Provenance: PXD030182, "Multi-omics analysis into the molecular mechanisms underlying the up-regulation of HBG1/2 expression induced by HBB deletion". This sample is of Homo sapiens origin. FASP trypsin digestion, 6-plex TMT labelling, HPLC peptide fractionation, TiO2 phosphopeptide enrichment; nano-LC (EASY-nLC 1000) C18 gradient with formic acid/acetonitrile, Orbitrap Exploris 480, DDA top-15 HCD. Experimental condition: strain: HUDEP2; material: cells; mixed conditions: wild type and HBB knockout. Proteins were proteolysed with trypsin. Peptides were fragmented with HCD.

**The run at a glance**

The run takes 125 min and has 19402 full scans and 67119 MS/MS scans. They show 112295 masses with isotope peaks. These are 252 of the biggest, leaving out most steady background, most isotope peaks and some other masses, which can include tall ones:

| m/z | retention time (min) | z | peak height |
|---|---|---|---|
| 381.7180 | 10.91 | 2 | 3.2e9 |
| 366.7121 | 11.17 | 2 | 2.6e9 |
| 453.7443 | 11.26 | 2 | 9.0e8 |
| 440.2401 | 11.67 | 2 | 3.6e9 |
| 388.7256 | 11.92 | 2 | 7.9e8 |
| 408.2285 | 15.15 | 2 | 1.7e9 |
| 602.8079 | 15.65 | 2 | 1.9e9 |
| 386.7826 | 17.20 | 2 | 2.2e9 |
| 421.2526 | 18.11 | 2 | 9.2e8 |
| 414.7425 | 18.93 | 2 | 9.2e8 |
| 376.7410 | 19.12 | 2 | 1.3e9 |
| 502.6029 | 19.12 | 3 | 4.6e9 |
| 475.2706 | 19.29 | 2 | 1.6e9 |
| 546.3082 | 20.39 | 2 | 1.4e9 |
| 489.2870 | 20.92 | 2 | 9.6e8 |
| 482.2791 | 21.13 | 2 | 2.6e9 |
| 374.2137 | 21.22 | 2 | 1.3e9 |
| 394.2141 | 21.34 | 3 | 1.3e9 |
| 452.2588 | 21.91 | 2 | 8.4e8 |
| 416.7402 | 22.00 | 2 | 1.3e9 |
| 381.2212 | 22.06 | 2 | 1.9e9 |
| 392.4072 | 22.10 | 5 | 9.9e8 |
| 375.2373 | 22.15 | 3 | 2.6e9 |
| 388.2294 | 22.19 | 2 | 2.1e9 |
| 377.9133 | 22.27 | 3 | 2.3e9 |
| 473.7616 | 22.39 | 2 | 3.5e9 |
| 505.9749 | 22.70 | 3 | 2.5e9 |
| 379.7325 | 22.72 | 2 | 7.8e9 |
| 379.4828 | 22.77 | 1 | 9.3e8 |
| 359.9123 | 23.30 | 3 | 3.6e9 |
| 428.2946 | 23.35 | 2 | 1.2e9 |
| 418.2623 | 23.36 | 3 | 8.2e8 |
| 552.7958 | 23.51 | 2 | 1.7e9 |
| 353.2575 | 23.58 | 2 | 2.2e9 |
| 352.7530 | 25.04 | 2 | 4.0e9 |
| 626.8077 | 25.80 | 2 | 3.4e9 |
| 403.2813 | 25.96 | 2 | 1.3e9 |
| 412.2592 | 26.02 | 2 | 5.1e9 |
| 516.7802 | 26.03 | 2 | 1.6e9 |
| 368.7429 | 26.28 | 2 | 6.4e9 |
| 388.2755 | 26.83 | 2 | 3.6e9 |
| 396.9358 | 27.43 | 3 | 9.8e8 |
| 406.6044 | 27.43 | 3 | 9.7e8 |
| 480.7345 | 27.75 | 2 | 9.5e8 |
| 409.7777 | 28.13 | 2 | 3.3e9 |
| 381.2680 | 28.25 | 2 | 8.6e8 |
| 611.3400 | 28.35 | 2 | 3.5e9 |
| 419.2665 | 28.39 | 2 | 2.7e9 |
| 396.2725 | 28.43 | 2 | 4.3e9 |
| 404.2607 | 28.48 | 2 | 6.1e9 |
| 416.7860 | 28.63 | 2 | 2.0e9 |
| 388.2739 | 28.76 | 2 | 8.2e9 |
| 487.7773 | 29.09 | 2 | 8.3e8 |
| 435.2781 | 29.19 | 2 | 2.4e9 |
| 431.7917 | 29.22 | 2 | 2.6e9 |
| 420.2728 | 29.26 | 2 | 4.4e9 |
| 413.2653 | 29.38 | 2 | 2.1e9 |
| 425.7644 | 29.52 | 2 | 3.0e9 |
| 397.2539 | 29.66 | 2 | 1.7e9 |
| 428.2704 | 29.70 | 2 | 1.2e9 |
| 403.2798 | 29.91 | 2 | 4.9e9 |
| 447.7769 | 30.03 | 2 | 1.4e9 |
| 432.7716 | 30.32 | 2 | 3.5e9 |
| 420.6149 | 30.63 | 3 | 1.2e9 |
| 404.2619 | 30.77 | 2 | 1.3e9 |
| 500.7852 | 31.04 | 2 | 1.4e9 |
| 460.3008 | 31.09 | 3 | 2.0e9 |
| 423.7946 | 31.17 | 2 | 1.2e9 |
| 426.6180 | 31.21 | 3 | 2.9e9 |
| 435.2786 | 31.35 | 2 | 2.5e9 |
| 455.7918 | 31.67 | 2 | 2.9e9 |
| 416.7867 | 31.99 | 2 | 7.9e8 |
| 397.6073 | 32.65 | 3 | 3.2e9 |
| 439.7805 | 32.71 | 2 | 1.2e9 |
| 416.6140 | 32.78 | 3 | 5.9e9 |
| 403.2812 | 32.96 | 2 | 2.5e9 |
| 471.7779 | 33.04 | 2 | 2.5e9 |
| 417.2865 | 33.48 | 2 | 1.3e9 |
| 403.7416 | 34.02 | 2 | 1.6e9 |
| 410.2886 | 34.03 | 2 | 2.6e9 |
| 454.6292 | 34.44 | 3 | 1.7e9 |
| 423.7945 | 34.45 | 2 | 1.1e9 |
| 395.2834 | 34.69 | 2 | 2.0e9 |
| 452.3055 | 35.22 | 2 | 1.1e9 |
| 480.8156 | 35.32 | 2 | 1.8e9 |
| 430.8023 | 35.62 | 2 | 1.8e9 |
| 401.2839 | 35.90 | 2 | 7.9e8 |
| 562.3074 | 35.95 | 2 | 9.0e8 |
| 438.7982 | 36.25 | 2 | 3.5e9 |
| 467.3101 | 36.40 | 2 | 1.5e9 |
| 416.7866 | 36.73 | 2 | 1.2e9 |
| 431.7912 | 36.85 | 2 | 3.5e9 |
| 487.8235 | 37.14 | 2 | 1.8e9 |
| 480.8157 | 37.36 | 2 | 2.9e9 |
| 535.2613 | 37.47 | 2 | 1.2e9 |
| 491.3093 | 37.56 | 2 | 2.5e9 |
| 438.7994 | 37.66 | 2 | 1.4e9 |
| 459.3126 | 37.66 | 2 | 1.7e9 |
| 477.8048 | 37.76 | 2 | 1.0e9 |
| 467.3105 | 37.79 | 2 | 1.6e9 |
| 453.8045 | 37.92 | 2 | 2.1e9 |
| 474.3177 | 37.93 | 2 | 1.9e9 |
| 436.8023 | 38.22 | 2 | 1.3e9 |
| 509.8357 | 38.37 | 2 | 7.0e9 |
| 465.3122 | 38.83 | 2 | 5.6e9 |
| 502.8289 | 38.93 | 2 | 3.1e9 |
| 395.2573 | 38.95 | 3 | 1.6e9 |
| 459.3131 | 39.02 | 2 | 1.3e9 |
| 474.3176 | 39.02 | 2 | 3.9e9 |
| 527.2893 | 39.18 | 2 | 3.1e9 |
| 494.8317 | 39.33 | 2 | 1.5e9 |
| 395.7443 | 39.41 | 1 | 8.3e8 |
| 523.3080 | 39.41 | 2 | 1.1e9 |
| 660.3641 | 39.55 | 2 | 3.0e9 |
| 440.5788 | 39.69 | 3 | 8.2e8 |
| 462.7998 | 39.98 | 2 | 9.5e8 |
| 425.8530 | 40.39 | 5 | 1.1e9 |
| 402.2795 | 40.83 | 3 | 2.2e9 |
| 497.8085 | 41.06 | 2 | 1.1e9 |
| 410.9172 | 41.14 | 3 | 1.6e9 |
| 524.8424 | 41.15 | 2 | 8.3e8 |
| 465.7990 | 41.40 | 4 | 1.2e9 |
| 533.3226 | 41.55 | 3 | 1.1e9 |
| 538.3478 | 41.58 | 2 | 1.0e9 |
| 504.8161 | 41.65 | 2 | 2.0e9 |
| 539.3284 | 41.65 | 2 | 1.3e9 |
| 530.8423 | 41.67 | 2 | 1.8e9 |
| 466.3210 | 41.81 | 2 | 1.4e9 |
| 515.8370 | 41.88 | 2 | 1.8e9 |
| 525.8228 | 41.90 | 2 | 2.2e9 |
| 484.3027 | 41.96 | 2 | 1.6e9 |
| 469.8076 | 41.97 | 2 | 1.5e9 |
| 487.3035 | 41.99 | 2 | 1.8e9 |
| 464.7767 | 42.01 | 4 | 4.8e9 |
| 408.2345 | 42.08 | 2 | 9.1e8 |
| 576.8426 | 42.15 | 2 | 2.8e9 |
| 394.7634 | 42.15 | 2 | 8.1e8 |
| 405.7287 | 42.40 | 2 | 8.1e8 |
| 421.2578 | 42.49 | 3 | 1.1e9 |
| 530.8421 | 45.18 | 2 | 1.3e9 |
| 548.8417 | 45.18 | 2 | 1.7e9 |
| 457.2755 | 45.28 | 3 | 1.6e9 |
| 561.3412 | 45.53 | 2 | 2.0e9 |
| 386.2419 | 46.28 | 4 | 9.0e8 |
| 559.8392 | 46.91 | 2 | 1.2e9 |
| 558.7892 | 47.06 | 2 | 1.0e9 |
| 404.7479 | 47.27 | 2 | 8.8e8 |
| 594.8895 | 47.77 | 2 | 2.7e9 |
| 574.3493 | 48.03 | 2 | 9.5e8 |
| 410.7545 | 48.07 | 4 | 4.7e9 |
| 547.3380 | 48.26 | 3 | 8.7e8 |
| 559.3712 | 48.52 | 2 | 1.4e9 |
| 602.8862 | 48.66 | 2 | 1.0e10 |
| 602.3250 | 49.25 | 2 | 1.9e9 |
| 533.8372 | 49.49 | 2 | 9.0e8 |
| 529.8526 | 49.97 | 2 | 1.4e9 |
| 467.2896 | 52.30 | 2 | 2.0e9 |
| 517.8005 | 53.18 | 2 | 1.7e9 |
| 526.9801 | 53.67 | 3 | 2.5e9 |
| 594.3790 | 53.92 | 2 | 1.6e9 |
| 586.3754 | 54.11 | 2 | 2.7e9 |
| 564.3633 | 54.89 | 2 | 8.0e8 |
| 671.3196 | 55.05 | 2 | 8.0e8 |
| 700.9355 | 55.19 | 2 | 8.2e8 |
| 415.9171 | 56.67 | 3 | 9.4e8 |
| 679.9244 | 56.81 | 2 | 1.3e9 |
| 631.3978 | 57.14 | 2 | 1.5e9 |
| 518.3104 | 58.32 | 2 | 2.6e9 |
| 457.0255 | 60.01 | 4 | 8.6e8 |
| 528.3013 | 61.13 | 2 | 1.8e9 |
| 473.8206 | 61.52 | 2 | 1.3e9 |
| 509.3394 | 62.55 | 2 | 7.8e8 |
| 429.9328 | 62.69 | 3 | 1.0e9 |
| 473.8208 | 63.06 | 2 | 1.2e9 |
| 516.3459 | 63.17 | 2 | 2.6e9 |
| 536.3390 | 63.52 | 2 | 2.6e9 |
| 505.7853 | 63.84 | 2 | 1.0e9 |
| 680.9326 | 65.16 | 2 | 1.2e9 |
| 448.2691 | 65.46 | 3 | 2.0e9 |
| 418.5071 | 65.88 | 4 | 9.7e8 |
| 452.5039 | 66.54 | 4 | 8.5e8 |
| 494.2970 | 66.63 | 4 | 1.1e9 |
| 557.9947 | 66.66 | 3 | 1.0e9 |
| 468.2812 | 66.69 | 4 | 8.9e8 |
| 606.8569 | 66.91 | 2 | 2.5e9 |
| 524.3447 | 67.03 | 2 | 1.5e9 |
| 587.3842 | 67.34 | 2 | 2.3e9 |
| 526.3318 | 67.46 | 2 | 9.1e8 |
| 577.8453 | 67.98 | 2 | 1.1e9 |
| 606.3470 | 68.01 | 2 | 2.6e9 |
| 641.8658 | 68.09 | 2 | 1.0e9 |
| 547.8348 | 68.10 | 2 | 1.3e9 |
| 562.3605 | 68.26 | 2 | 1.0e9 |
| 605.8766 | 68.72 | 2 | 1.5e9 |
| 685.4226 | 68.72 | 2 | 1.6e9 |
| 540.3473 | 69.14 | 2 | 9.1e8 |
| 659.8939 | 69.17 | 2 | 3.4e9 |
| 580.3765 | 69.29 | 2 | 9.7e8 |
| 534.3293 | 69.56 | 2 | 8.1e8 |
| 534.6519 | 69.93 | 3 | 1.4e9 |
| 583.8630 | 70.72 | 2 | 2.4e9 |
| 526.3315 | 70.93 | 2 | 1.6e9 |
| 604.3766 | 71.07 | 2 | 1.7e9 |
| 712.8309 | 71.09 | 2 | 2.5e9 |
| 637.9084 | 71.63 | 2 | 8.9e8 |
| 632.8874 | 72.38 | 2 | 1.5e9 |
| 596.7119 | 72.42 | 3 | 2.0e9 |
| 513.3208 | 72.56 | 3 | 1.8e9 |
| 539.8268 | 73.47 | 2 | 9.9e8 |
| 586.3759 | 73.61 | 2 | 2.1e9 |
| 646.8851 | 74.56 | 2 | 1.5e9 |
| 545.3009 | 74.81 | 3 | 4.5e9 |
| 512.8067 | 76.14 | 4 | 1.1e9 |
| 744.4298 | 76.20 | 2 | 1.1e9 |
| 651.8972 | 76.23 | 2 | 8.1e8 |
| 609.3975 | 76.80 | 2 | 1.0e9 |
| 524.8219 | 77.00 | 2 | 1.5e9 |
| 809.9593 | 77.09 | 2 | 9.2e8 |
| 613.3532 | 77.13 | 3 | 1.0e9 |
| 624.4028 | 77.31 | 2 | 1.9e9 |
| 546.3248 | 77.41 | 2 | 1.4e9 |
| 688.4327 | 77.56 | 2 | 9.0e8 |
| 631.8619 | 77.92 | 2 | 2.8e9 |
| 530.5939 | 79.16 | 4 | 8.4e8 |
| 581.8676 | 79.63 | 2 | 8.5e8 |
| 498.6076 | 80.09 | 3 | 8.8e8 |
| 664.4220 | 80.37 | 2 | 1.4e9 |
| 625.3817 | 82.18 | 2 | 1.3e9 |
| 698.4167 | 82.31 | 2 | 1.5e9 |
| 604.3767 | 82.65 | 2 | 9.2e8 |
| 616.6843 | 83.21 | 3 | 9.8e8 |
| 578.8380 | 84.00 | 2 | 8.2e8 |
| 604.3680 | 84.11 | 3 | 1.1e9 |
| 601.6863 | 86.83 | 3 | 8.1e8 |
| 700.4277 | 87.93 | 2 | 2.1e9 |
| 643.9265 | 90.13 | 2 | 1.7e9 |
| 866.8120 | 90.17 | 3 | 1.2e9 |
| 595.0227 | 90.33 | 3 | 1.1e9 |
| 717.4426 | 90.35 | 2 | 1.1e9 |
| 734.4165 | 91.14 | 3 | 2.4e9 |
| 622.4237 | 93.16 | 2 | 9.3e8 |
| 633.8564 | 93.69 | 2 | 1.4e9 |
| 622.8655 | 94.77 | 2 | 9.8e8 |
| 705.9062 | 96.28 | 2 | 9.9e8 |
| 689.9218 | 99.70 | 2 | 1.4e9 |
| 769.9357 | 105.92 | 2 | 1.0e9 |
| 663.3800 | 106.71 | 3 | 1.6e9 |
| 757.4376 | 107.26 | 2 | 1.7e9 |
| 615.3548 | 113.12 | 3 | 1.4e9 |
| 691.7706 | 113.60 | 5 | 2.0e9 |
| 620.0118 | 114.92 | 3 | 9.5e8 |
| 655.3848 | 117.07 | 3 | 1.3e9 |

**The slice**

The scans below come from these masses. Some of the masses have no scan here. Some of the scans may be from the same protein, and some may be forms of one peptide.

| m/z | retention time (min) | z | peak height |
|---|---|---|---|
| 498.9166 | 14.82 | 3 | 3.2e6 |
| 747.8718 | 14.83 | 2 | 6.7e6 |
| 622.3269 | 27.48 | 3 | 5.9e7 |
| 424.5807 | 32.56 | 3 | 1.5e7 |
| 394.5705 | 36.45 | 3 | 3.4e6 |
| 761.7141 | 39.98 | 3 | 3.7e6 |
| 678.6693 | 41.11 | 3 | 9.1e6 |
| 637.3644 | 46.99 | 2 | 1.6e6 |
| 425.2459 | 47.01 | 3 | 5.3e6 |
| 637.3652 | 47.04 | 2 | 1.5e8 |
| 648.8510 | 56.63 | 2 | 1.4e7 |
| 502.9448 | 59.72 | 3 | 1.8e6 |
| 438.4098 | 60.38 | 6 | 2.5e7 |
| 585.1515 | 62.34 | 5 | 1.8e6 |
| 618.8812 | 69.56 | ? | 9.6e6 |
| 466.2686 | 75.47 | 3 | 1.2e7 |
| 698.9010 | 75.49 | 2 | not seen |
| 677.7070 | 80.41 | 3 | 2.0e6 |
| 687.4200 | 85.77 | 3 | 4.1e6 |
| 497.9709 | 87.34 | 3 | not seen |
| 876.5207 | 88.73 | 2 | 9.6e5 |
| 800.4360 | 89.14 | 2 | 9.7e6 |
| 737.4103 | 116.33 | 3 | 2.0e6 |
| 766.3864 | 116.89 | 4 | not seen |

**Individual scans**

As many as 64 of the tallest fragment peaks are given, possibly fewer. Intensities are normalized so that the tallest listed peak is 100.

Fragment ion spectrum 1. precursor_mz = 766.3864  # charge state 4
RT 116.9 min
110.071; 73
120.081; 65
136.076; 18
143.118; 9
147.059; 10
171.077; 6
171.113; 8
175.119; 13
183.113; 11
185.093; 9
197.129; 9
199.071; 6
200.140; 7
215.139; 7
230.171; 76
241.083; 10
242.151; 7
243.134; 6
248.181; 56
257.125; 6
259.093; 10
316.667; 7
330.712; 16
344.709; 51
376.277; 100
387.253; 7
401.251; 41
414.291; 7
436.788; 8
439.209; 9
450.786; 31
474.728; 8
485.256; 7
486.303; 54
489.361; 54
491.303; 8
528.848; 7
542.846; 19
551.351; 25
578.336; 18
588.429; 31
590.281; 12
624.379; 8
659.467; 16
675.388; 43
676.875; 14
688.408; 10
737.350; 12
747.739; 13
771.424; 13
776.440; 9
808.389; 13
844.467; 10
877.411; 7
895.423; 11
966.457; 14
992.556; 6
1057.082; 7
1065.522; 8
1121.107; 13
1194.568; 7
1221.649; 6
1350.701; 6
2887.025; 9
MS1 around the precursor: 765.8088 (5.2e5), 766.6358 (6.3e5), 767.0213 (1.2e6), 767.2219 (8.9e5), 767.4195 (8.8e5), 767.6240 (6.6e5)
Peak labels: 376.277: y1; 491.303: y2; 578.336: y3; 675.388: y4; 776.440: y5; 590.281: b3; 737.350: b4; 808.389: b5; 895.423: b6; 966.457: b7; 1065.522: b8; 1194.568: b9; 877.411: b6-H2O; 120.081: F immonium; 230.171: tag ion
Interpretation: [+229.1629]-DAC[+71.0371]FASAVEC[+71.0371]LQQISTTFTPSDK[+229.1629], very likely, 90%
From: Alsin (ALS2, Q96Q42)

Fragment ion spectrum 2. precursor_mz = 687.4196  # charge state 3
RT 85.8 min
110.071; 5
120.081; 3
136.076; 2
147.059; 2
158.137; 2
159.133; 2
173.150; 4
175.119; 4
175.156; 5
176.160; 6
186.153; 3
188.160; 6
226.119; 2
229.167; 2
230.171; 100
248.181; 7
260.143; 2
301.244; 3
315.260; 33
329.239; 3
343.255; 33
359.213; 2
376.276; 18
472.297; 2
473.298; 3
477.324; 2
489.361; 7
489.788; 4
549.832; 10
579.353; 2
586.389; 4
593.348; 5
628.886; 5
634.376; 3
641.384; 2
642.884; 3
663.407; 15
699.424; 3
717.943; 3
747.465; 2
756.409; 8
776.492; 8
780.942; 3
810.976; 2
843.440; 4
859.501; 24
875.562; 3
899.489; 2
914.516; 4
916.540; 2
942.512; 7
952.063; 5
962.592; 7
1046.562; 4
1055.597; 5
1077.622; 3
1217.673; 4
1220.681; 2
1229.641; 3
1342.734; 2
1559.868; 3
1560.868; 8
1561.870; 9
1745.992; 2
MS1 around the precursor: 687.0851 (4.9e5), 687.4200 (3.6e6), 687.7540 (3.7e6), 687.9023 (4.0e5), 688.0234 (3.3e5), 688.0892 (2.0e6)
Peak labels: 376.276: y1; 489.361: y2; 663.407: y3; 776.492: y4; 875.562: y5; 962.592: y6; 1077.622: y7; 717.943: y8^2; 810.976: y10^2; 859.501: y11^2; 343.255: b1; 549.832: b6^2; 593.348: b7^2; 642.884: b8^2; 699.424: b9^2; 315.260: a1; 641.384: int. PGEK[+229.1629]; 756.409: int. PGEK[+229.1629]D; 843.440: int. PGEK[+229.1629]DS; 230.171: tag ion
Interpretation: [+229.1629]-IPGEK[+229.1629]DSVIC[+71.0371]LK[+229.1629], very likely, 90%
From: Complement decay-accelerating factor (CD55, P08174)

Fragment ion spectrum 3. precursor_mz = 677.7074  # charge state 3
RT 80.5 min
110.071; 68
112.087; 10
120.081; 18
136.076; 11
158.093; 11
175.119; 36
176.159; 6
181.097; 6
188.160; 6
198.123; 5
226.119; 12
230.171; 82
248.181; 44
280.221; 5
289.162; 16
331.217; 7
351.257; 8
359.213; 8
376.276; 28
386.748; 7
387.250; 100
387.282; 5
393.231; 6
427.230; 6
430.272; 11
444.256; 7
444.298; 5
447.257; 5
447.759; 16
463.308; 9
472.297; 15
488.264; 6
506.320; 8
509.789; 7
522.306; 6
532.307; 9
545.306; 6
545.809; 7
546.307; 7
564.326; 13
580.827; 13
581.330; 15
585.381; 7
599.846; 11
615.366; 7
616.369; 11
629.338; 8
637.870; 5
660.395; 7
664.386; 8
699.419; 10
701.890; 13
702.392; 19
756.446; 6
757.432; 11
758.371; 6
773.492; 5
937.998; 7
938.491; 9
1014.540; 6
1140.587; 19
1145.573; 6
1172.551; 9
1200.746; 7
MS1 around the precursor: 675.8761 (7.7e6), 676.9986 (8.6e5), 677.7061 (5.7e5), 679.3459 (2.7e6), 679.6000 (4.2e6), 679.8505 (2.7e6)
Peak labels: 175.119: y1; 444.256: y4; 629.338: y6; 758.371: y7; 393.231: b1; 509.789: b6^2; 545.306: b7^2; 580.827: b8^2; 701.890: b10^2; 158.093: y1-NH3; 427.230: y4-NH3; 532.307: b2-NH3; 112.087: R-NH3 immonium; 136.076: Y immonium; 230.171: tag ion; 545.809: b7^2 iso1; 546.307: b7^2 iso2; 581.330: b8^2 iso1; 702.392: b10^2 iso1
Interpretation: (tmt)-YRPQIMAALEANPTAR, near certain, 99%
From: Plexin-D1 (PLXND1, Q9Y4D7)

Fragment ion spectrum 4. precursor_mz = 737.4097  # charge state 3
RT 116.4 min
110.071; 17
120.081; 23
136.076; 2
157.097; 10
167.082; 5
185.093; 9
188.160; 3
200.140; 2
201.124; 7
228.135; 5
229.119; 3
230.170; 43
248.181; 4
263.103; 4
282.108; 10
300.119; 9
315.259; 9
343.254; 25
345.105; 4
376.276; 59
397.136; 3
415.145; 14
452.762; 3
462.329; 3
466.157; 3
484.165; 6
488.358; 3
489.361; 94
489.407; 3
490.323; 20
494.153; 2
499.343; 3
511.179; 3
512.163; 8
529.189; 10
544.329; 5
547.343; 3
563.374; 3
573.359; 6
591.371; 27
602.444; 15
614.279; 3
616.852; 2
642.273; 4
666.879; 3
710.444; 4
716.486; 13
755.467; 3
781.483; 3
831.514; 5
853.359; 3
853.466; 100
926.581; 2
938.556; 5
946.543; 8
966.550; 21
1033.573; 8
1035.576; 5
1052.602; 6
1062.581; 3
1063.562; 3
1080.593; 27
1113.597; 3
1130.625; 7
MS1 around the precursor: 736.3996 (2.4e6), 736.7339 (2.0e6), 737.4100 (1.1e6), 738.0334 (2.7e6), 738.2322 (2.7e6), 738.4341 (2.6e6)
Peak labels: 376.276: y1; 489.361: y2; 602.444: y3; 716.486: y4; 831.514: y5; 946.543: y6; 1033.573: y7; 1130.625: y8; 343.254: b1; 490.323: b2; 591.371: b3; 853.466: b5; 966.550: b6; 1080.593: b7; 1113.597: y8-NH3; 573.359: b3-H2O; 1062.581: b7-H2O; 1063.562: b7-NH3; 315.259: a1; 462.329: a2; 563.374: a3; 938.556: a6; 1052.602: a7; 157.097: int. PS-CO; 167.082: int. PS-H2O; 185.093: int. PS; 200.140: int. LN-CO; 201.124: int. DL-CO; 228.135: int. LN; 229.119: int. DL; 263.103: int. FD; 282.108: int. PSD-H2O; 300.119: int. PSD; 345.105: int. DDN; 415.145: int. PSDD; 529.189: int. PSDDN; 642.273: int. PSDDNI; 120.081: F immonium; 230.170: tag ion
Interpretation: (tmt)-LFTFDLNPSDDNILK(tmt), near certain, 99%
From: Plexin-D1 (PLXND1, Q9Y4D7)

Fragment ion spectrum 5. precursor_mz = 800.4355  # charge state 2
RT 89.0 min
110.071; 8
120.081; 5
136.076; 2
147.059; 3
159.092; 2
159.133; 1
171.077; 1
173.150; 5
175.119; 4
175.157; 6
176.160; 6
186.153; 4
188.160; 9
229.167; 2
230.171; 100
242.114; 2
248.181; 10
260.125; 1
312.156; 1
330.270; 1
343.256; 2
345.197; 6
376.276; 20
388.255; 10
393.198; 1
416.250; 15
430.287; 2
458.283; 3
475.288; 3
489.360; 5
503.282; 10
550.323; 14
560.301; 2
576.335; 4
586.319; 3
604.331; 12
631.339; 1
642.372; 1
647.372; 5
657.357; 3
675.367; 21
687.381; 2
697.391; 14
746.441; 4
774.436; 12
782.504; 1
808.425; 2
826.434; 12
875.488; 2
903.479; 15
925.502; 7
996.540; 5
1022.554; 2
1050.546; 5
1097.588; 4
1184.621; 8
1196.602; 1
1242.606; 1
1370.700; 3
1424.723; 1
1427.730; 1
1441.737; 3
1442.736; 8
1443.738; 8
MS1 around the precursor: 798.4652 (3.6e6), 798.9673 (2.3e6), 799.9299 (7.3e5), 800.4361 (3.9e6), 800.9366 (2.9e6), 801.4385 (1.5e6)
Peak labels: 376.276: y1; 550.323: y2; 697.391: y3; 826.434: y4; 925.502: y5; 996.540: y6; 1097.588: y7; 1184.621: y8; 416.250: b1; 503.282: b2; 604.331: b3; 675.367: b4; 774.436: b5; 903.479: b6; 1050.546: b7; 808.425: y4-H2O; 586.319: b3-H2O; 657.357: b4-H2O; 388.255: a1; 475.288: a2; 576.335: a3; 647.372: a4; 746.441: a5; 875.488: a6; 1022.554: a7; 242.114: int. STA-H2O; 260.125: int. STA; 120.081: F immonium; 159.092: W immonium; 230.171: tag ion
Interpretation: [+229.1629]-WSTAVEFC[+71.0371]K[+229.1629], very likely, 90%
From: Complement decay-accelerating factor (CD55, P08174)

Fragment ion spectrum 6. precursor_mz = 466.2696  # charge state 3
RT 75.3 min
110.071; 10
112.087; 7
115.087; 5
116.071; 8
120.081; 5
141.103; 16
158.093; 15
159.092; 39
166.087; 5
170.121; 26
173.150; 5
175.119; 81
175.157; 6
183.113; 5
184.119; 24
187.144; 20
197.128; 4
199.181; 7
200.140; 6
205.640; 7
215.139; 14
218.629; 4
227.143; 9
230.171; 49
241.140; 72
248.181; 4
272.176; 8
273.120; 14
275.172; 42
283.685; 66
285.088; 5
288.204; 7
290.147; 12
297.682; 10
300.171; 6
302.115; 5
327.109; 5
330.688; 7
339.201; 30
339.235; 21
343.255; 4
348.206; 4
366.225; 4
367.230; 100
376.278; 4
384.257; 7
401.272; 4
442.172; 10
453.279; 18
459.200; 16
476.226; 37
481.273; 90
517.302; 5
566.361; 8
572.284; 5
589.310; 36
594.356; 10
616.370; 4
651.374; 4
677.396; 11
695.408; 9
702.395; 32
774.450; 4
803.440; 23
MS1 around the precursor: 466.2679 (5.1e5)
Peak labels: 175.119: y1; 290.147: y2; 476.226: y3; 589.310: y4; 702.395: y5; 803.440: y6; 367.230: b1; 184.119: b1^2; 481.273: b2; 241.140: b2^2; 594.356: b3; 297.682: b3^2; 695.408: b4; 348.206: b4^2; 158.093: y1-NH3; 273.120: y2-NH3; 459.200: y3-NH3; 572.284: y4-NH3; 677.396: b4-H2O; 339.201: b4-H2O^2; 339.235: a1; 453.279: a2; 566.361: a3; 187.144: int. IT-CO; 197.128: int. IT-H2O; 215.139: int. IT; 272.176: int. LW-CO; 300.171: int. LW; 302.115: int. WD; 110.071: H immonium; 112.087: R-NH3 immonium; 159.092: W immonium; 230.171: tag ion
Interpretation: (tmt)-HNITLLWDR, near certain, 99%
From: Mitochondrial disaggregase (CLPB, Q9H078)

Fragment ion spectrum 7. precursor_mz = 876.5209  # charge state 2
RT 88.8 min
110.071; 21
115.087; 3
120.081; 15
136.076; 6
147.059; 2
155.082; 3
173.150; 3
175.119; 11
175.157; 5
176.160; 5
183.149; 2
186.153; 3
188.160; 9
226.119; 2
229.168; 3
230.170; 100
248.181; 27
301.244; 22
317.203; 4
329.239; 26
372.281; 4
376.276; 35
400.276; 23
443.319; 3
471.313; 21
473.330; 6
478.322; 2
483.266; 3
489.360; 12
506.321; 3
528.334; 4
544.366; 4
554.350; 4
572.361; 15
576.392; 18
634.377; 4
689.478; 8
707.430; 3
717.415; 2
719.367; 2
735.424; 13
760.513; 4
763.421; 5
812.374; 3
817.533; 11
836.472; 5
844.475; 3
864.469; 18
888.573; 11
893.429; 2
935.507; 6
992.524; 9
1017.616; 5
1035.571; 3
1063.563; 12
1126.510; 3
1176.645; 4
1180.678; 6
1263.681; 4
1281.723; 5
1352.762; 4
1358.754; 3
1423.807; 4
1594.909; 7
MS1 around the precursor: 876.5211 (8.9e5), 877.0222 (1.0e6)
Peak labels: 376.276: y1; 489.360: y2; 576.392: y3; 689.478: y4; 760.513: y5; 817.533: y6; 888.573: y7; 1017.616: y8; 1180.678: y9; 1281.723: y10; 1352.762: y11; 1423.807: y12; 329.239: b1; 400.276: b2; 471.313: b3; 572.361: b4; 735.424: b5; 864.469: b6; 935.507: b7; 992.524: b8; 1063.563: b9; 1176.645: b10; 1263.681: b11; 554.350: b4-H2O; 717.415: b5-H2O; 1358.754: b12-H2O; 301.244: a1; 372.281: a2; 443.319: a3; 544.366: a4; 707.430: a5; 836.472: a6; 1035.571: a9; 136.076: Y immonium; 230.170: tag ion
Interpretation: (tmt)-VAATYEAGALSLK(tmt), near certain, 99%
From: Alsin (ALS2, Q96Q42)

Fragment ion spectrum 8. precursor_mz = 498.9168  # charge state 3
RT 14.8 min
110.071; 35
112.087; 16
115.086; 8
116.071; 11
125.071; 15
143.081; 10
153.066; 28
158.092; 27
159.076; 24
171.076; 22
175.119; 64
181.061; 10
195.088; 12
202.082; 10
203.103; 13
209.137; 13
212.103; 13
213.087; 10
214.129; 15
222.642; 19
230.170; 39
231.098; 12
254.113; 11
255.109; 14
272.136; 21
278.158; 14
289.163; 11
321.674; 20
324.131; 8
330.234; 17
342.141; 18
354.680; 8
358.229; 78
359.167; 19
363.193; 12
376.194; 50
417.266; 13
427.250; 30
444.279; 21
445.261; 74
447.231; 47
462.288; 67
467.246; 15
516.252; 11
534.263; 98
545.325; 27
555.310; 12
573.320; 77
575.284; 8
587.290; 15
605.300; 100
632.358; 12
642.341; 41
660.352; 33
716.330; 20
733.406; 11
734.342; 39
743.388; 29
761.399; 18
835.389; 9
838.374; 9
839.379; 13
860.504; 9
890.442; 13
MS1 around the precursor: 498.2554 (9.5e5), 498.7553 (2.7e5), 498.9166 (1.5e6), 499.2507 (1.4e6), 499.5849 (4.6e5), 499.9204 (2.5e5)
Peak labels: 175.119: y1; 289.163: y2; 376.194: y3; 447.231: y4; 534.263: y5; 605.300: y6; 734.342: y7; 835.389: y8; 358.229: b1; 445.261: b2; 573.320: b3; 660.352: b4; 761.399: b5; 890.442: b6; 158.092: y1-NH3; 272.136: y2-NH3; 359.167: y3-NH3; 516.252: y5-H2O; 587.290: y6-H2O; 716.330: y7-H2O; 427.250: b2-H2O; 555.310: b3-H2O; 642.341: b4-H2O; 743.388: b5-H2O; 330.234: a1; 417.266: a2; 545.325: a3; 632.358: a4; 733.406: a5; 159.076: int. AS; 202.082: int. SN; 203.103: int. TE-CO; 213.087: int. TE-H2O; 231.098: int. TE; 112.087: R-NH3 immonium; 230.170: tag ion
Interpretation: (tmt)-QSQSTEASASNR, near certain, 99%
From: E3 ubiquitin-protein ligase RNF115 (RNF115, Q9Y4L5)

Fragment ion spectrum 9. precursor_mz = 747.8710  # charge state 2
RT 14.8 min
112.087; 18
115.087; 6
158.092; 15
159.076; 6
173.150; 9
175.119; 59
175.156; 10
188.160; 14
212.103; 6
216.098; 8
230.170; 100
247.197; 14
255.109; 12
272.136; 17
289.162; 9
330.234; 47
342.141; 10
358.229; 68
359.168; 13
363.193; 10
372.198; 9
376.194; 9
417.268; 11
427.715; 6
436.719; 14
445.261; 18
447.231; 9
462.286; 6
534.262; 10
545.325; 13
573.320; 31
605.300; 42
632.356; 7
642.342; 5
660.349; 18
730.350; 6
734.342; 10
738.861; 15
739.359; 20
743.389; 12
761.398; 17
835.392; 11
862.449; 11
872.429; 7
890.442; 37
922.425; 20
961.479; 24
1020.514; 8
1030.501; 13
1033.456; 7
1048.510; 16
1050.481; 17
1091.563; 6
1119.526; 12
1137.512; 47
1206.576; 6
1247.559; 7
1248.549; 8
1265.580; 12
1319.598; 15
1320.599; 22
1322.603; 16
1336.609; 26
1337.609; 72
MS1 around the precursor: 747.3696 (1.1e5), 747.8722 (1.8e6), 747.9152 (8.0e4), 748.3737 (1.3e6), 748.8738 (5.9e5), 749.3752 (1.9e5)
The same neutral mass as scan 8, at another charge and at about the same time. Recurring here: that scan's y1, y2, y3, y4, y5, y6, y7 and y8.
Peak labels: 175.119: y1; 289.162: y2; 376.194: y3; 447.231: y4; 534.262: y5; 605.300: y6; 734.342: y7; 835.392: y8; 922.425: y9; 1050.481: y10; 1137.512: y11; 358.229: b1; 445.261: b2; 573.320: b3; 660.349: b4; 761.398: b5; 890.442: b6; 961.479: b7; 1048.510: b8; 1206.576: b10; 158.092: y1-NH3; 272.136: y2-NH3; 359.168: y3-NH3; 1033.456: y10-NH3; 642.342: b4-H2O; 743.389: b5-H2O; 872.429: b6-H2O; 1030.501: b8-H2O; 330.234: a1; 417.268: a2; 545.325: a3; 632.356: a4; 862.449: a6; 1020.514: a8; 738.861: prec-H2O^2; 739.359: prec-NH3^2; 159.076: int. AS; 216.098: int. SQ; 112.087: R-NH3 immonium; 230.170: tag ion
Interpretation: (tmt)-QSQSTEASASNR, near certain, 99%
From: E3 ubiquitin-protein ligase RNF115 (RNF115, Q9Y4L5)

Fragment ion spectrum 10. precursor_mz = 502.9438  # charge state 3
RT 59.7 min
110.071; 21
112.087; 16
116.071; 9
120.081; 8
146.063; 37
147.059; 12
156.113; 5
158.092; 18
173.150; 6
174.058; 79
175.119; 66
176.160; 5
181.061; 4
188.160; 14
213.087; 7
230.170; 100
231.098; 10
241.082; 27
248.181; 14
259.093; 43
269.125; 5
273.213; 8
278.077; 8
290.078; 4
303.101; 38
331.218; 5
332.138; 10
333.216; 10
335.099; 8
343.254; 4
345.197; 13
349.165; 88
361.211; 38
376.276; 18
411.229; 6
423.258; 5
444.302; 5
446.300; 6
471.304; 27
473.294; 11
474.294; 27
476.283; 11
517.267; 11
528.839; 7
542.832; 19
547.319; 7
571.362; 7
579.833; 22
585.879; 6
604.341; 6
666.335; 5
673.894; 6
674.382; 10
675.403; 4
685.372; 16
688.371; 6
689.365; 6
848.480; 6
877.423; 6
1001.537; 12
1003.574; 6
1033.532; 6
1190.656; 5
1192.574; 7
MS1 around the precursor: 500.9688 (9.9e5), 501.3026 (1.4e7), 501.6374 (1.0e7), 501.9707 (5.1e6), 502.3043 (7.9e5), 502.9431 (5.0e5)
Peak labels: 175.119: y1; 349.165: y2; 411.229: y4^2; 1033.532: y6; 517.267: y6^2; 361.211: b1; 474.294: b2; 579.833: b6^2; 158.092: y1-NH3; 332.138: y2-NH3; 333.216: a1; 446.300: a2; 685.372: int. PDK[+229.1629]D; 112.087: R-NH3 immonium; 230.170: tag ion
Interpretation: [+229.1629]-MLPDK[+229.1629]DC[+71.0371]R, very likely, 90%
From: Cofilin-1 (CFL1, P23528)

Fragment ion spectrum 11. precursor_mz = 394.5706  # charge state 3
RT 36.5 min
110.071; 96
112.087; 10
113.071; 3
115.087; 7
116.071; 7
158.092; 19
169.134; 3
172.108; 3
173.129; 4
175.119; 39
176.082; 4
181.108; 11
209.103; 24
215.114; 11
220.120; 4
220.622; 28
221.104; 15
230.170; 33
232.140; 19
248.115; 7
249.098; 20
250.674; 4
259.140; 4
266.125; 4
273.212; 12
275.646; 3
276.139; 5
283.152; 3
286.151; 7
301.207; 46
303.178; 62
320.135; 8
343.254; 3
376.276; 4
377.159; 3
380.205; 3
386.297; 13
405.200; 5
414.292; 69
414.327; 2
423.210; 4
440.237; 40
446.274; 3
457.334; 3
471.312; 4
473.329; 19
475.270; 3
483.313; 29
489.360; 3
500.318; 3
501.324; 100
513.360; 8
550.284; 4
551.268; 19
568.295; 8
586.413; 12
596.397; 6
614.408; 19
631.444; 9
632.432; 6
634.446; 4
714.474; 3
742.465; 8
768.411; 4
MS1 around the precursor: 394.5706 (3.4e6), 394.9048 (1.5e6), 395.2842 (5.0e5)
Peak labels: 175.119: y1; 232.140: y2; 303.178: y3; 440.237: y4; 220.622: y4^2; 568.295: y5; 768.411: y7; 301.207: b1; 414.292: b2; 501.324: b3; 614.408: b4; 742.465: b5; 158.092: y1-NH3; 215.114: y2-NH3; 286.151: y3-NH3; 423.210: y4-NH3; 551.268: y5-NH3; 276.139: y5-NH3^2; 483.313: b3-H2O; 596.397: b4-H2O; 273.212: a1; 386.297: a2; 473.329: a3; 586.413: a4; 714.474: a5; 181.108: int. HA-CO; 209.103: int. HA; 266.125: int. QH; 110.071: H immonium; 112.087: R-NH3 immonium; 230.170: tag ion
Interpretation: (tmt)-ALSLQHAGR, near certain, 99%
From: Alsin (ALS2, Q96Q42)

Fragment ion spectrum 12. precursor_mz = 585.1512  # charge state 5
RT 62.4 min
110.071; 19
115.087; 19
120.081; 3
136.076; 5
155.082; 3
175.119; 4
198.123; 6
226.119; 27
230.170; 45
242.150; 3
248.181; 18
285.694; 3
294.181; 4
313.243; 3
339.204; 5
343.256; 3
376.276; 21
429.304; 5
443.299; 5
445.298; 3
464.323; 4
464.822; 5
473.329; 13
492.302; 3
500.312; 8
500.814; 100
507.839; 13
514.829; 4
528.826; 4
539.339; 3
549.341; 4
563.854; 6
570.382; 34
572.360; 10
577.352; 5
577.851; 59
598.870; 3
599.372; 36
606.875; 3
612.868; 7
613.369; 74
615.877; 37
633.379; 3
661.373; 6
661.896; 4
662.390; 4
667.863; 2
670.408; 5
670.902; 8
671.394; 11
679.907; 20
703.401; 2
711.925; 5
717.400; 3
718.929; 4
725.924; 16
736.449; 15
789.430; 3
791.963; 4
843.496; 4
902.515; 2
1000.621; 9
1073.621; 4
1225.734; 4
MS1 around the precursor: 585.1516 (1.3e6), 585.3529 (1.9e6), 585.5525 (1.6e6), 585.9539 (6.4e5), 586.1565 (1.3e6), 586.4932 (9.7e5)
Peak labels: 376.276: y1; 473.329: y2; 570.382: y3; 285.694: y3^2; 464.323: y4^2; 507.839: y5^2; 572.360: y6^2; 615.877: y7^2; 679.907: y8^2; 736.449: y9^2; 343.256: b1; 443.299: b4^2; 1000.621: b5; 500.814: b5^2; 549.341: b6^2; 577.851: b7^2; 1225.734: b8; 613.369: b8^2; 661.896: b9^2; 725.924: b10^2; 606.875: y7-H2O^2; 670.902: y8-H2O^2; 671.394: y8-NH3^2; 791.963: y10-NH3^2; 492.302: b5-NH3^2; 155.082: int. PG; 198.123: int. PQ-CO; 226.119: int. PQ; 242.150: int. QL; 339.204: int. PQL; 445.298: int. SK(tmt); 661.373: int. SESK(tmt); 230.170: tag ion; 464.822: y4^2 iso1
Interpretation: (tmt)-LK(tmt)GQDPGAPQLQSESK(tmt)PPK(tmt), near certain, 99%
From: G patch domain-containing protein 4 (GPATCH4, Q5T3I0)

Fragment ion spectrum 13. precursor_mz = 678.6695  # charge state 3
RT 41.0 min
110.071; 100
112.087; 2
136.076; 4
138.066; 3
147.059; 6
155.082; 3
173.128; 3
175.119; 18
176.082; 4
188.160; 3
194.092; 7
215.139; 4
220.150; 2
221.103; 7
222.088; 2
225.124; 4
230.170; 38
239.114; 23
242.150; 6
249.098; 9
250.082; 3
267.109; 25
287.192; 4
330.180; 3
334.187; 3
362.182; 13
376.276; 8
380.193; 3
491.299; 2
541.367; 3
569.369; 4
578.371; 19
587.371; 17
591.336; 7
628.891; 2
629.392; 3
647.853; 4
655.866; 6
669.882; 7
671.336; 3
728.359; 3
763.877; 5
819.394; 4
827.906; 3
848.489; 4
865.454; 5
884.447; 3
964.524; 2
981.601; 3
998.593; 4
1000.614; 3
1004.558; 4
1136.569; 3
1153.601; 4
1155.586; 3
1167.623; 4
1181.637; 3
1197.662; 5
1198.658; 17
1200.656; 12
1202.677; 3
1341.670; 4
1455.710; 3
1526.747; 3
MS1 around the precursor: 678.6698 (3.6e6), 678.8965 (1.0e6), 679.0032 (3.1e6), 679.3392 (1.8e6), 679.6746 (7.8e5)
Peak labels: 175.119: y1; 1004.558: y6; 1167.623: y7; 1341.670: y8; 671.336: y8^2; 1455.710: y9; 728.359: y9^2; 1526.747: y10; 763.877: y10^2; 827.906: y11^2; 884.447: y12^2; 267.109: b2; 380.193: b3; 629.392: y3-H2O; 819.394: y11-NH3^2; 249.098: b2-H2O; 362.182: b3-H2O; 239.114: a2; 242.150: int. LQ; 110.071: H immonium; 112.087: R-NH3 immonium; 136.076: Y immonium; 230.170: tag ion
Interpretation: HELQANC[+71.0371]YEEVK[+229.1629]DR, very likely, 90%
From: Cofilin-1 (CFL1, P23528)

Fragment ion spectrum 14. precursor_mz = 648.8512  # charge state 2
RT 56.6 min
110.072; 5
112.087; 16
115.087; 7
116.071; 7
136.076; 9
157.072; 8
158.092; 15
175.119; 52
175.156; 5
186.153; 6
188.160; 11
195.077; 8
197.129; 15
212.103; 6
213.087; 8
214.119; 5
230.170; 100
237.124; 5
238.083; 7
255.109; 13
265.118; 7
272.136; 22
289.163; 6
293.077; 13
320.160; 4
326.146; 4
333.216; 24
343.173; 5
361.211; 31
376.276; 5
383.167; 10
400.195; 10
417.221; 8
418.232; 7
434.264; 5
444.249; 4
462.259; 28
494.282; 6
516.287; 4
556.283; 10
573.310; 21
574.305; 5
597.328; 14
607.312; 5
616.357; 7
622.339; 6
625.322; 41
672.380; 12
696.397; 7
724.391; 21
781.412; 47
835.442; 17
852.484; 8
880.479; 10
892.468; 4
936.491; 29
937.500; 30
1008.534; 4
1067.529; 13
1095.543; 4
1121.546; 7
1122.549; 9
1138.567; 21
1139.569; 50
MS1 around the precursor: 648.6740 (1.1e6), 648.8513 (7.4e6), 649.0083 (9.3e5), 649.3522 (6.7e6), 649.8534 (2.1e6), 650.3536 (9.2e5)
Peak labels: 175.119: y1; 289.163: y2; 417.221: y4; 516.287: y5; 573.310: y6; 672.380: y7; 835.442: y8; 936.491: y9; 361.211: b1; 462.259: b2; 625.322: b3; 724.391: b4; 781.412: b5; 880.479: b6; 937.500: b7; 1008.534: b8; 158.092: y1-NH3; 272.136: y2-NH3; 343.173: y3-NH3; 400.195: y4-NH3; 556.283: y6-NH3; 444.249: b2-H2O; 607.312: b3-H2O; 333.216: a1; 434.264: a2; 597.328: a3; 696.397: a4; 852.484: a6; 214.119: int. GVG; 237.124: int. TY-CO; 265.118: int. TY; 320.160: int. YVG; 112.087: R-NH3 immonium; 136.076: Y immonium; 230.170: tag ion
Interpretation: (tmt)-MTYVGVGANR, near certain, 99%
From: Alsin (ALS2, Q96Q42)

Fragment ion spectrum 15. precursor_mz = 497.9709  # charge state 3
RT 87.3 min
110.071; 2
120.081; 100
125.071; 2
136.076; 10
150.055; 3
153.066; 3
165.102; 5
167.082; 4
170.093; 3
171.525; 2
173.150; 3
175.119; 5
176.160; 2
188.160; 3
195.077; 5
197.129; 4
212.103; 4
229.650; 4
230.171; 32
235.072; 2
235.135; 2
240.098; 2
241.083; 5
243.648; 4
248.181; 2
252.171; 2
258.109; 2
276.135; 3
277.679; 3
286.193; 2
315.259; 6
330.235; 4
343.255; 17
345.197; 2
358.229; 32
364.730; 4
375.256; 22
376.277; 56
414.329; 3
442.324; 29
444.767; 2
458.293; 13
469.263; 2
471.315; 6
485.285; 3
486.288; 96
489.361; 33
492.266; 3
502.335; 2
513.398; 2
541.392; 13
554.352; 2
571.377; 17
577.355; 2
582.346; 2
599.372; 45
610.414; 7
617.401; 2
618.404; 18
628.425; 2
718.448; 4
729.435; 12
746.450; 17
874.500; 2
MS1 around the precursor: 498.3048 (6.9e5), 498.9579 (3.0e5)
Peak labels: 376.277: y1; 489.361: y2; 618.404: y3; 358.229: b1; 486.288: b2; 599.372: b3; 874.500: b5; 729.435: y4-NH3; 364.730: y4-H2O^2; 469.263: b2-NH3; 582.346: b3-NH3; 330.235: a1; 458.293: a2; 571.377: a3; 746.450: prec^2; 240.098: int. QE-H2O; 258.109: int. QE; 276.135: int. FQ; 120.081: F immonium; 230.171: tag ion
Interpretation: (tmt)-QQLFQELK(tmt), near certain, 99%
From: Chaperone Ric-8A (RIC8A, Q9NPQ8)

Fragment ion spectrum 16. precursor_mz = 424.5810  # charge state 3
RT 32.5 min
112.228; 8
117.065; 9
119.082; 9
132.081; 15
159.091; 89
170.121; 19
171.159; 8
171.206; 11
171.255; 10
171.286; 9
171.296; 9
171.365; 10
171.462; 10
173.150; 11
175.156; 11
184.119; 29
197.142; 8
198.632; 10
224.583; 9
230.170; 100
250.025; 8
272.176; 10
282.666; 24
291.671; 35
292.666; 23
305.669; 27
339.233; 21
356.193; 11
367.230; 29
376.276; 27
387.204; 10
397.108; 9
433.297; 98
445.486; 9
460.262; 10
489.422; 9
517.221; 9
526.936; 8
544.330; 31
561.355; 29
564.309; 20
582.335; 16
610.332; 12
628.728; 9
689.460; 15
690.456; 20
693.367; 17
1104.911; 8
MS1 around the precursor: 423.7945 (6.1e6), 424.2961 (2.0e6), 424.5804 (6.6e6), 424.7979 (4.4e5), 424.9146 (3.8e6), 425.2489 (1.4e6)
Peak labels: 376.276: y1; 433.297: y2; 561.355: y3; 367.230: b1; 184.119: b1^2; 610.332: b3; 305.669: b3^2; 356.193: b4^2; 544.330: y3-NH3; 693.367: b4-H2O; 339.233: a1; 582.335: a3; 159.091: W immonium; 230.170: tag ion
Interpretation: (tmt)-HGWTQGK(tmt), near certain, 98%
From: G patch domain-containing protein 4 (GPATCH4, Q5T3I0)

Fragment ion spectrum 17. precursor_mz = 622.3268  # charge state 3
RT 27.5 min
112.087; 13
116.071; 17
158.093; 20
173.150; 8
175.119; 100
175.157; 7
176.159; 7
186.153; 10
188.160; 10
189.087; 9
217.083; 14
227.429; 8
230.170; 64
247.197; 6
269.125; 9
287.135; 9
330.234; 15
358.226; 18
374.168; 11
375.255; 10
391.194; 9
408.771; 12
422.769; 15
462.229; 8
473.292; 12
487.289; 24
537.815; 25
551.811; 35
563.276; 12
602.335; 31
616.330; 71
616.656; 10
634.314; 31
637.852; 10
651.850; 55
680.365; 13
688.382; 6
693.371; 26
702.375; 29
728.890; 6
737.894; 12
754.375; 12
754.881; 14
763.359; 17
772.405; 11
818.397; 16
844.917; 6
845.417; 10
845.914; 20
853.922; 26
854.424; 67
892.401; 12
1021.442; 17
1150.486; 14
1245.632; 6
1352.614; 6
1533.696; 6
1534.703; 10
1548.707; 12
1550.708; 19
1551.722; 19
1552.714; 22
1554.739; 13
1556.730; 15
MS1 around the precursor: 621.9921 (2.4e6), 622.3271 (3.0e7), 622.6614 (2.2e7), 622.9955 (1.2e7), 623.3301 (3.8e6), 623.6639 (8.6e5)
Peak labels: 175.119: y1; 391.194: y3; 462.229: y4; 563.276: y5; 634.314: y6; 763.359: y7; 892.401: y8; 1021.442: y9; 1150.486: y10; 754.375: y11^2; 358.226: b1; 422.769: b3^2; 487.289: b4^2; 551.811: b5^2; 616.330: b6^2; 651.850: b7^2; 702.375: b8^2; 737.894: b9^2; 158.093: y1-NH3; 287.135: y2-NH3; 374.168: y3-NH3; 693.371: b8-H2O^2; 728.890: b9-H2O^2; 772.405: b10-H2O^2; 330.234: a1; 616.656: prec-NH3^3; 189.087: int. SE-CO; 217.083: int. SE; 112.087: R-NH3 immonium; 230.170: tag ion; 754.881: y11^2 iso1
Interpretation: (tmt)-QK(tmt)EEEEATASER, near certain, 99%
From: G patch domain-containing protein 4 (GPATCH4, Q5T3I0)

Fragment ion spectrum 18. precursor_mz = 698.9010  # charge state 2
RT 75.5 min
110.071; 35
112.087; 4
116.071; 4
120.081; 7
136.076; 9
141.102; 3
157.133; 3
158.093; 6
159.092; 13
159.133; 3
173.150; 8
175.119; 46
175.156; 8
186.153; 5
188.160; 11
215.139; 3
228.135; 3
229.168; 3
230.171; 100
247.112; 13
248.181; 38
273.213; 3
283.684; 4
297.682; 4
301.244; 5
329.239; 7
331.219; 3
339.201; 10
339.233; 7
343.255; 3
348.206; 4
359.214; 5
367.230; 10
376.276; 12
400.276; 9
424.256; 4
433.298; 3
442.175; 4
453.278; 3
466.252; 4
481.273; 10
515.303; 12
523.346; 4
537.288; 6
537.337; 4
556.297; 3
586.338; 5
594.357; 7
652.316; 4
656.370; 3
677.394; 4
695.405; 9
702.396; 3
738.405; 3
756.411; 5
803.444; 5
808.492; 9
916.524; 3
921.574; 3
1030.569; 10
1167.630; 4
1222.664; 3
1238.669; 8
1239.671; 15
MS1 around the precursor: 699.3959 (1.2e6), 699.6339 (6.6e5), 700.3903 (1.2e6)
The same neutral mass as scan 6, in a different charge state and at about the same time. Shared peaks include that scan's b1, b2, b3, b4, b4^2, y1, y5 and y6.
Peak labels: 175.119: y1; 702.396: y5; 803.444: y6; 916.524: y7; 1030.569: y8; 367.230: b1; 481.273: b2; 594.357: b3; 695.405: b4; 348.206: b4^2; 808.492: b5; 921.574: b6; 158.093: y1-NH3; 677.394: b4-H2O; 339.201: b4-H2O^2; 339.233: a1; 453.278: a2; 110.071: H immonium; 112.087: R-NH3 immonium; 159.092: W immonium; 230.171: tag ion
Interpretation: (tmt)-HNITLLWDR, near certain, 99%
From: Mitochondrial disaggregase (CLPB, Q9H078)

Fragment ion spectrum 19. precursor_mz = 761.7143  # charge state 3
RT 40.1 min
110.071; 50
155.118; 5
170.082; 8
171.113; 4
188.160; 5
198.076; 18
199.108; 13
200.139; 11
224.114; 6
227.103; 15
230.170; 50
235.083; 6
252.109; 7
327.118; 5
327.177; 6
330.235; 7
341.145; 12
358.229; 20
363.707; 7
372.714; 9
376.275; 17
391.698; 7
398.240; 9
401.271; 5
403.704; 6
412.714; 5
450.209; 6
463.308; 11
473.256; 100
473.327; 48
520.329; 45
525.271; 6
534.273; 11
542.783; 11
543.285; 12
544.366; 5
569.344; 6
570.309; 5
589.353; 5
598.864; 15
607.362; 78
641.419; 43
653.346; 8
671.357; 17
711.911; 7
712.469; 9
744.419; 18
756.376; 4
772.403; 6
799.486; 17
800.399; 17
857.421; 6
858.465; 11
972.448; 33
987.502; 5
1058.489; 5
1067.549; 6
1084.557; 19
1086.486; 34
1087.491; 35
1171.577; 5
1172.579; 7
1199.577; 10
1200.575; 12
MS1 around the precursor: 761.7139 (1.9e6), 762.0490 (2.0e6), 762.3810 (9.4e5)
Peak labels: 376.275: y1; 463.308: y2; 520.329: y3; 607.362: y4; 744.419: y5; 372.714: y5^2; 858.465: y6; 987.502: y7; 1084.557: y8; 542.783: y8^2; 358.229: b1; 473.256: b2; 570.309: b3; 671.357: b4; 800.399: b5; 857.421: b6; 972.448: b7; 1086.486: b8; 1199.577: b9; 589.353: y4-H2O; 363.707: y5-H2O^2; 534.273: y8-NH3^2; 653.346: b4-H2O; 330.235: a1; 772.403: a5; 1058.489: a8; 1171.577: a9; 171.113: int. PT-CO; 199.108: int. PT; 224.114: int. NH-CO; 227.103: int. PE; 252.109: int. NH; 341.145: int. PEN; 110.071: H immonium; 230.170: tag ion; 543.285: y8^2 iso1; 1087.491: b8 iso1; 1172.579: a9 iso1; 1200.575: b9 iso1
Interpretation: (tmt)-QDPTEGDNLPENHSGSK(tmt), near certain, 99%
From: Alsin (ALS2, Q96Q42)

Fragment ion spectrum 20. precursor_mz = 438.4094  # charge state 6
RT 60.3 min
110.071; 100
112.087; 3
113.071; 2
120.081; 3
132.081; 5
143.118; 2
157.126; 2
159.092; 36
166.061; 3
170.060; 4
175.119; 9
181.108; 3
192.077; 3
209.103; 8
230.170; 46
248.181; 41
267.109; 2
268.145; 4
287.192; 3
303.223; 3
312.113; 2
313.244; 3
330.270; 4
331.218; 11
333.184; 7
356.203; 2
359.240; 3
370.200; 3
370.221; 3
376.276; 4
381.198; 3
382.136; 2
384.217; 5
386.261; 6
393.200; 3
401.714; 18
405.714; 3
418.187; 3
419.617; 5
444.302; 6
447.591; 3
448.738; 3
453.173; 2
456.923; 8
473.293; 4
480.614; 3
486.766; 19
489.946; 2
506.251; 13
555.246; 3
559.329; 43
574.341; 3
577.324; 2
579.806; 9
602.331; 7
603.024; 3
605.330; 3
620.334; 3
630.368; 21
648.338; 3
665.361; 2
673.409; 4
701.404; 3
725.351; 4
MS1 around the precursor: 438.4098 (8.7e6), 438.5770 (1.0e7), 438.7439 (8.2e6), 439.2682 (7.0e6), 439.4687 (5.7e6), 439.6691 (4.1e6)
Peak labels: none made
Interpretation: unknown

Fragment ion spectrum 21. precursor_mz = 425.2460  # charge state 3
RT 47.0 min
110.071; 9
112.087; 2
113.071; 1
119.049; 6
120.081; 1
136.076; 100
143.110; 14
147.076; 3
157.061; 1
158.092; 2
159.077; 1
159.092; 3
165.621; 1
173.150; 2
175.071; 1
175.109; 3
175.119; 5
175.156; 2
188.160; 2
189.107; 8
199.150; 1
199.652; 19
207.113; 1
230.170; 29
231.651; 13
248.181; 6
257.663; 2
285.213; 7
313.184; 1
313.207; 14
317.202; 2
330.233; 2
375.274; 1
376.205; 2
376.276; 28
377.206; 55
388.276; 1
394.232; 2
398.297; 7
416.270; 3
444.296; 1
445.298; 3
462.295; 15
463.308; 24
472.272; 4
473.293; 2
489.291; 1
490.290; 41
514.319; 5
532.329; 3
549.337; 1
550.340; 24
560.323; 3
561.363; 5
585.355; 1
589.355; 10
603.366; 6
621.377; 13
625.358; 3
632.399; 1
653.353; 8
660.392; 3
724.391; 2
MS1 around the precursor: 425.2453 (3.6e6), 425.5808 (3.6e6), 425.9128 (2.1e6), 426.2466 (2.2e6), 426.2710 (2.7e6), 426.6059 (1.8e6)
Peak labels: 376.276: y1; 463.308: y2; 550.340: y3; 621.377: y4; 377.206: b1; 490.290: b2; 653.353: b3; 724.391: b4; 445.298: y2-H2O; 532.329: y3-H2O; 603.366: y4-H2O; 589.355: b3-CH4SO; 660.392: b4-CH4SO; 462.295: a2; 625.358: a3; 147.076: int. SS-CO; 157.061: int. SS-H2O; 159.077: int. AS; 175.071: int. SS; 136.076: Y immonium; 230.170: tag ion
Interpretation: (tmt)-M(ox)IYASSK(tmt), near certain, 99%
From: Cofilin-1 (CFL1, P23528) (or a close relative)

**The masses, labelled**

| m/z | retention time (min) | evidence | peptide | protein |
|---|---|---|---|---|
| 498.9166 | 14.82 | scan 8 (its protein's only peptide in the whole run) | (tmt)-QSQSTEASASNR | RNF115 (rests on one peptide) |
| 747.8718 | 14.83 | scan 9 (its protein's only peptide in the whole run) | (tmt)-QSQSTEASASNR | RNF115 (rests on one peptide) |
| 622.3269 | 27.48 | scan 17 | (tmt)-QK(tmt)EEEEATASER | GPATCH4 |
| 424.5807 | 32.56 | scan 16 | (tmt)-HGWTQGK(tmt) | GPATCH4 |
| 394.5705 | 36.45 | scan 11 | (tmt)-ALSLQHAGR | ALS2 |
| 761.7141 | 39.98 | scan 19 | (tmt)-QDPTEGDNLPENHSGSK(tmt) | ALS2 |
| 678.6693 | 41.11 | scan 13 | HELQANC[+71.0371]YEEVK[+229.1629]DR | CFL1 |
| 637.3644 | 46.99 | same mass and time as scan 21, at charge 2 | (tmt)-M(ox)IYASSK(tmt) | CFL1 (or a close relative) |
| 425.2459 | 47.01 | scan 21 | (tmt)-M(ox)IYASSK(tmt) | CFL1 (or a close relative) |
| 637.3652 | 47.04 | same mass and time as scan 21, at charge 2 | (tmt)-M(ox)IYASSK(tmt) | CFL1 (or a close relative) |
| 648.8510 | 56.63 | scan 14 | (tmt)-MTYVGVGANR | ALS2 |
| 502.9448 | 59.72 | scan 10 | [+229.1629]-MLPDK[+229.1629]DC[+71.0371]R | CFL1 |
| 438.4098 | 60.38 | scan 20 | unknown | - |
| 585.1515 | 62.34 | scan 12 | (tmt)-LK(tmt)GQDPGAPQLQSESK(tmt)PPK(tmt) | GPATCH4 |
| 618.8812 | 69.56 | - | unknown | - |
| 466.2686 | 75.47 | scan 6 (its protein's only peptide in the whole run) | (tmt)-HNITLLWDR | CLPB (rests on one peptide) |
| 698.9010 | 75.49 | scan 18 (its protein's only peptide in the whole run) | (tmt)-HNITLLWDR | CLPB (rests on one peptide) |
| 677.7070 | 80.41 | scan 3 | (tmt)-YRPQIMAALEANPTAR | PLXND1 |
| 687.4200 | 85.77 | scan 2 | [+229.1629]-IPGEK[+229.1629]DSVIC[+71.0371]LK[+229.1629] | CD55 |
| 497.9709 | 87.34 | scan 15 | (tmt)-QQLFQELK(tmt) | RIC8A |
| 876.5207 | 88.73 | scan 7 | (tmt)-VAATYEAGALSLK(tmt) | ALS2 |
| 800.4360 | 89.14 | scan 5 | [+229.1629]-WSTAVEFC[+71.0371]K[+229.1629] | CD55 |
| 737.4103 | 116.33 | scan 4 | (tmt)-LFTFDLNPSDDNILK(tmt) | PLXND1 |
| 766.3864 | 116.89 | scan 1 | [+229.1629]-DAC[+71.0371]FASAVEC[+71.0371]LQQISTTFTPSDK[+229.1629] | ALS2 |

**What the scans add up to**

- Scans 1, 7, 11, 14 and 19: 5 peptides of Alsin (ALS2, Q96Q42). These scans cover residues 407-419, 641-657, 922-930, 1396-1405 and 1549-1571 of its 1657 residues.
- Scans 2 and 5: 2 peptides of Complement decay-accelerating factor (CD55, P08174). These scans cover residues 72-83 and 151-159 of its 381 residues.
- Scans 3 and 4: 2 peptides of Plexin-D1 (PLXND1, Q9Y4D7). These scans cover residues 252-266 and 1884-1899 of its 1925 residues.
- Scans 10, 13 and 21: 3 peptides of Cofilin-1 (CFL1, P23528). These scans cover residues 74-81, 115-121 and 133-146 of its 166 residues. 1 of the peptides could also come from a close relative.
- Scans 12, 16 and 17: 3 peptides of G patch domain-containing protein 4 (GPATCH4, Q5T3I0). These scans cover residues 22-28, 185-203 and 211-222 of its 446 residues.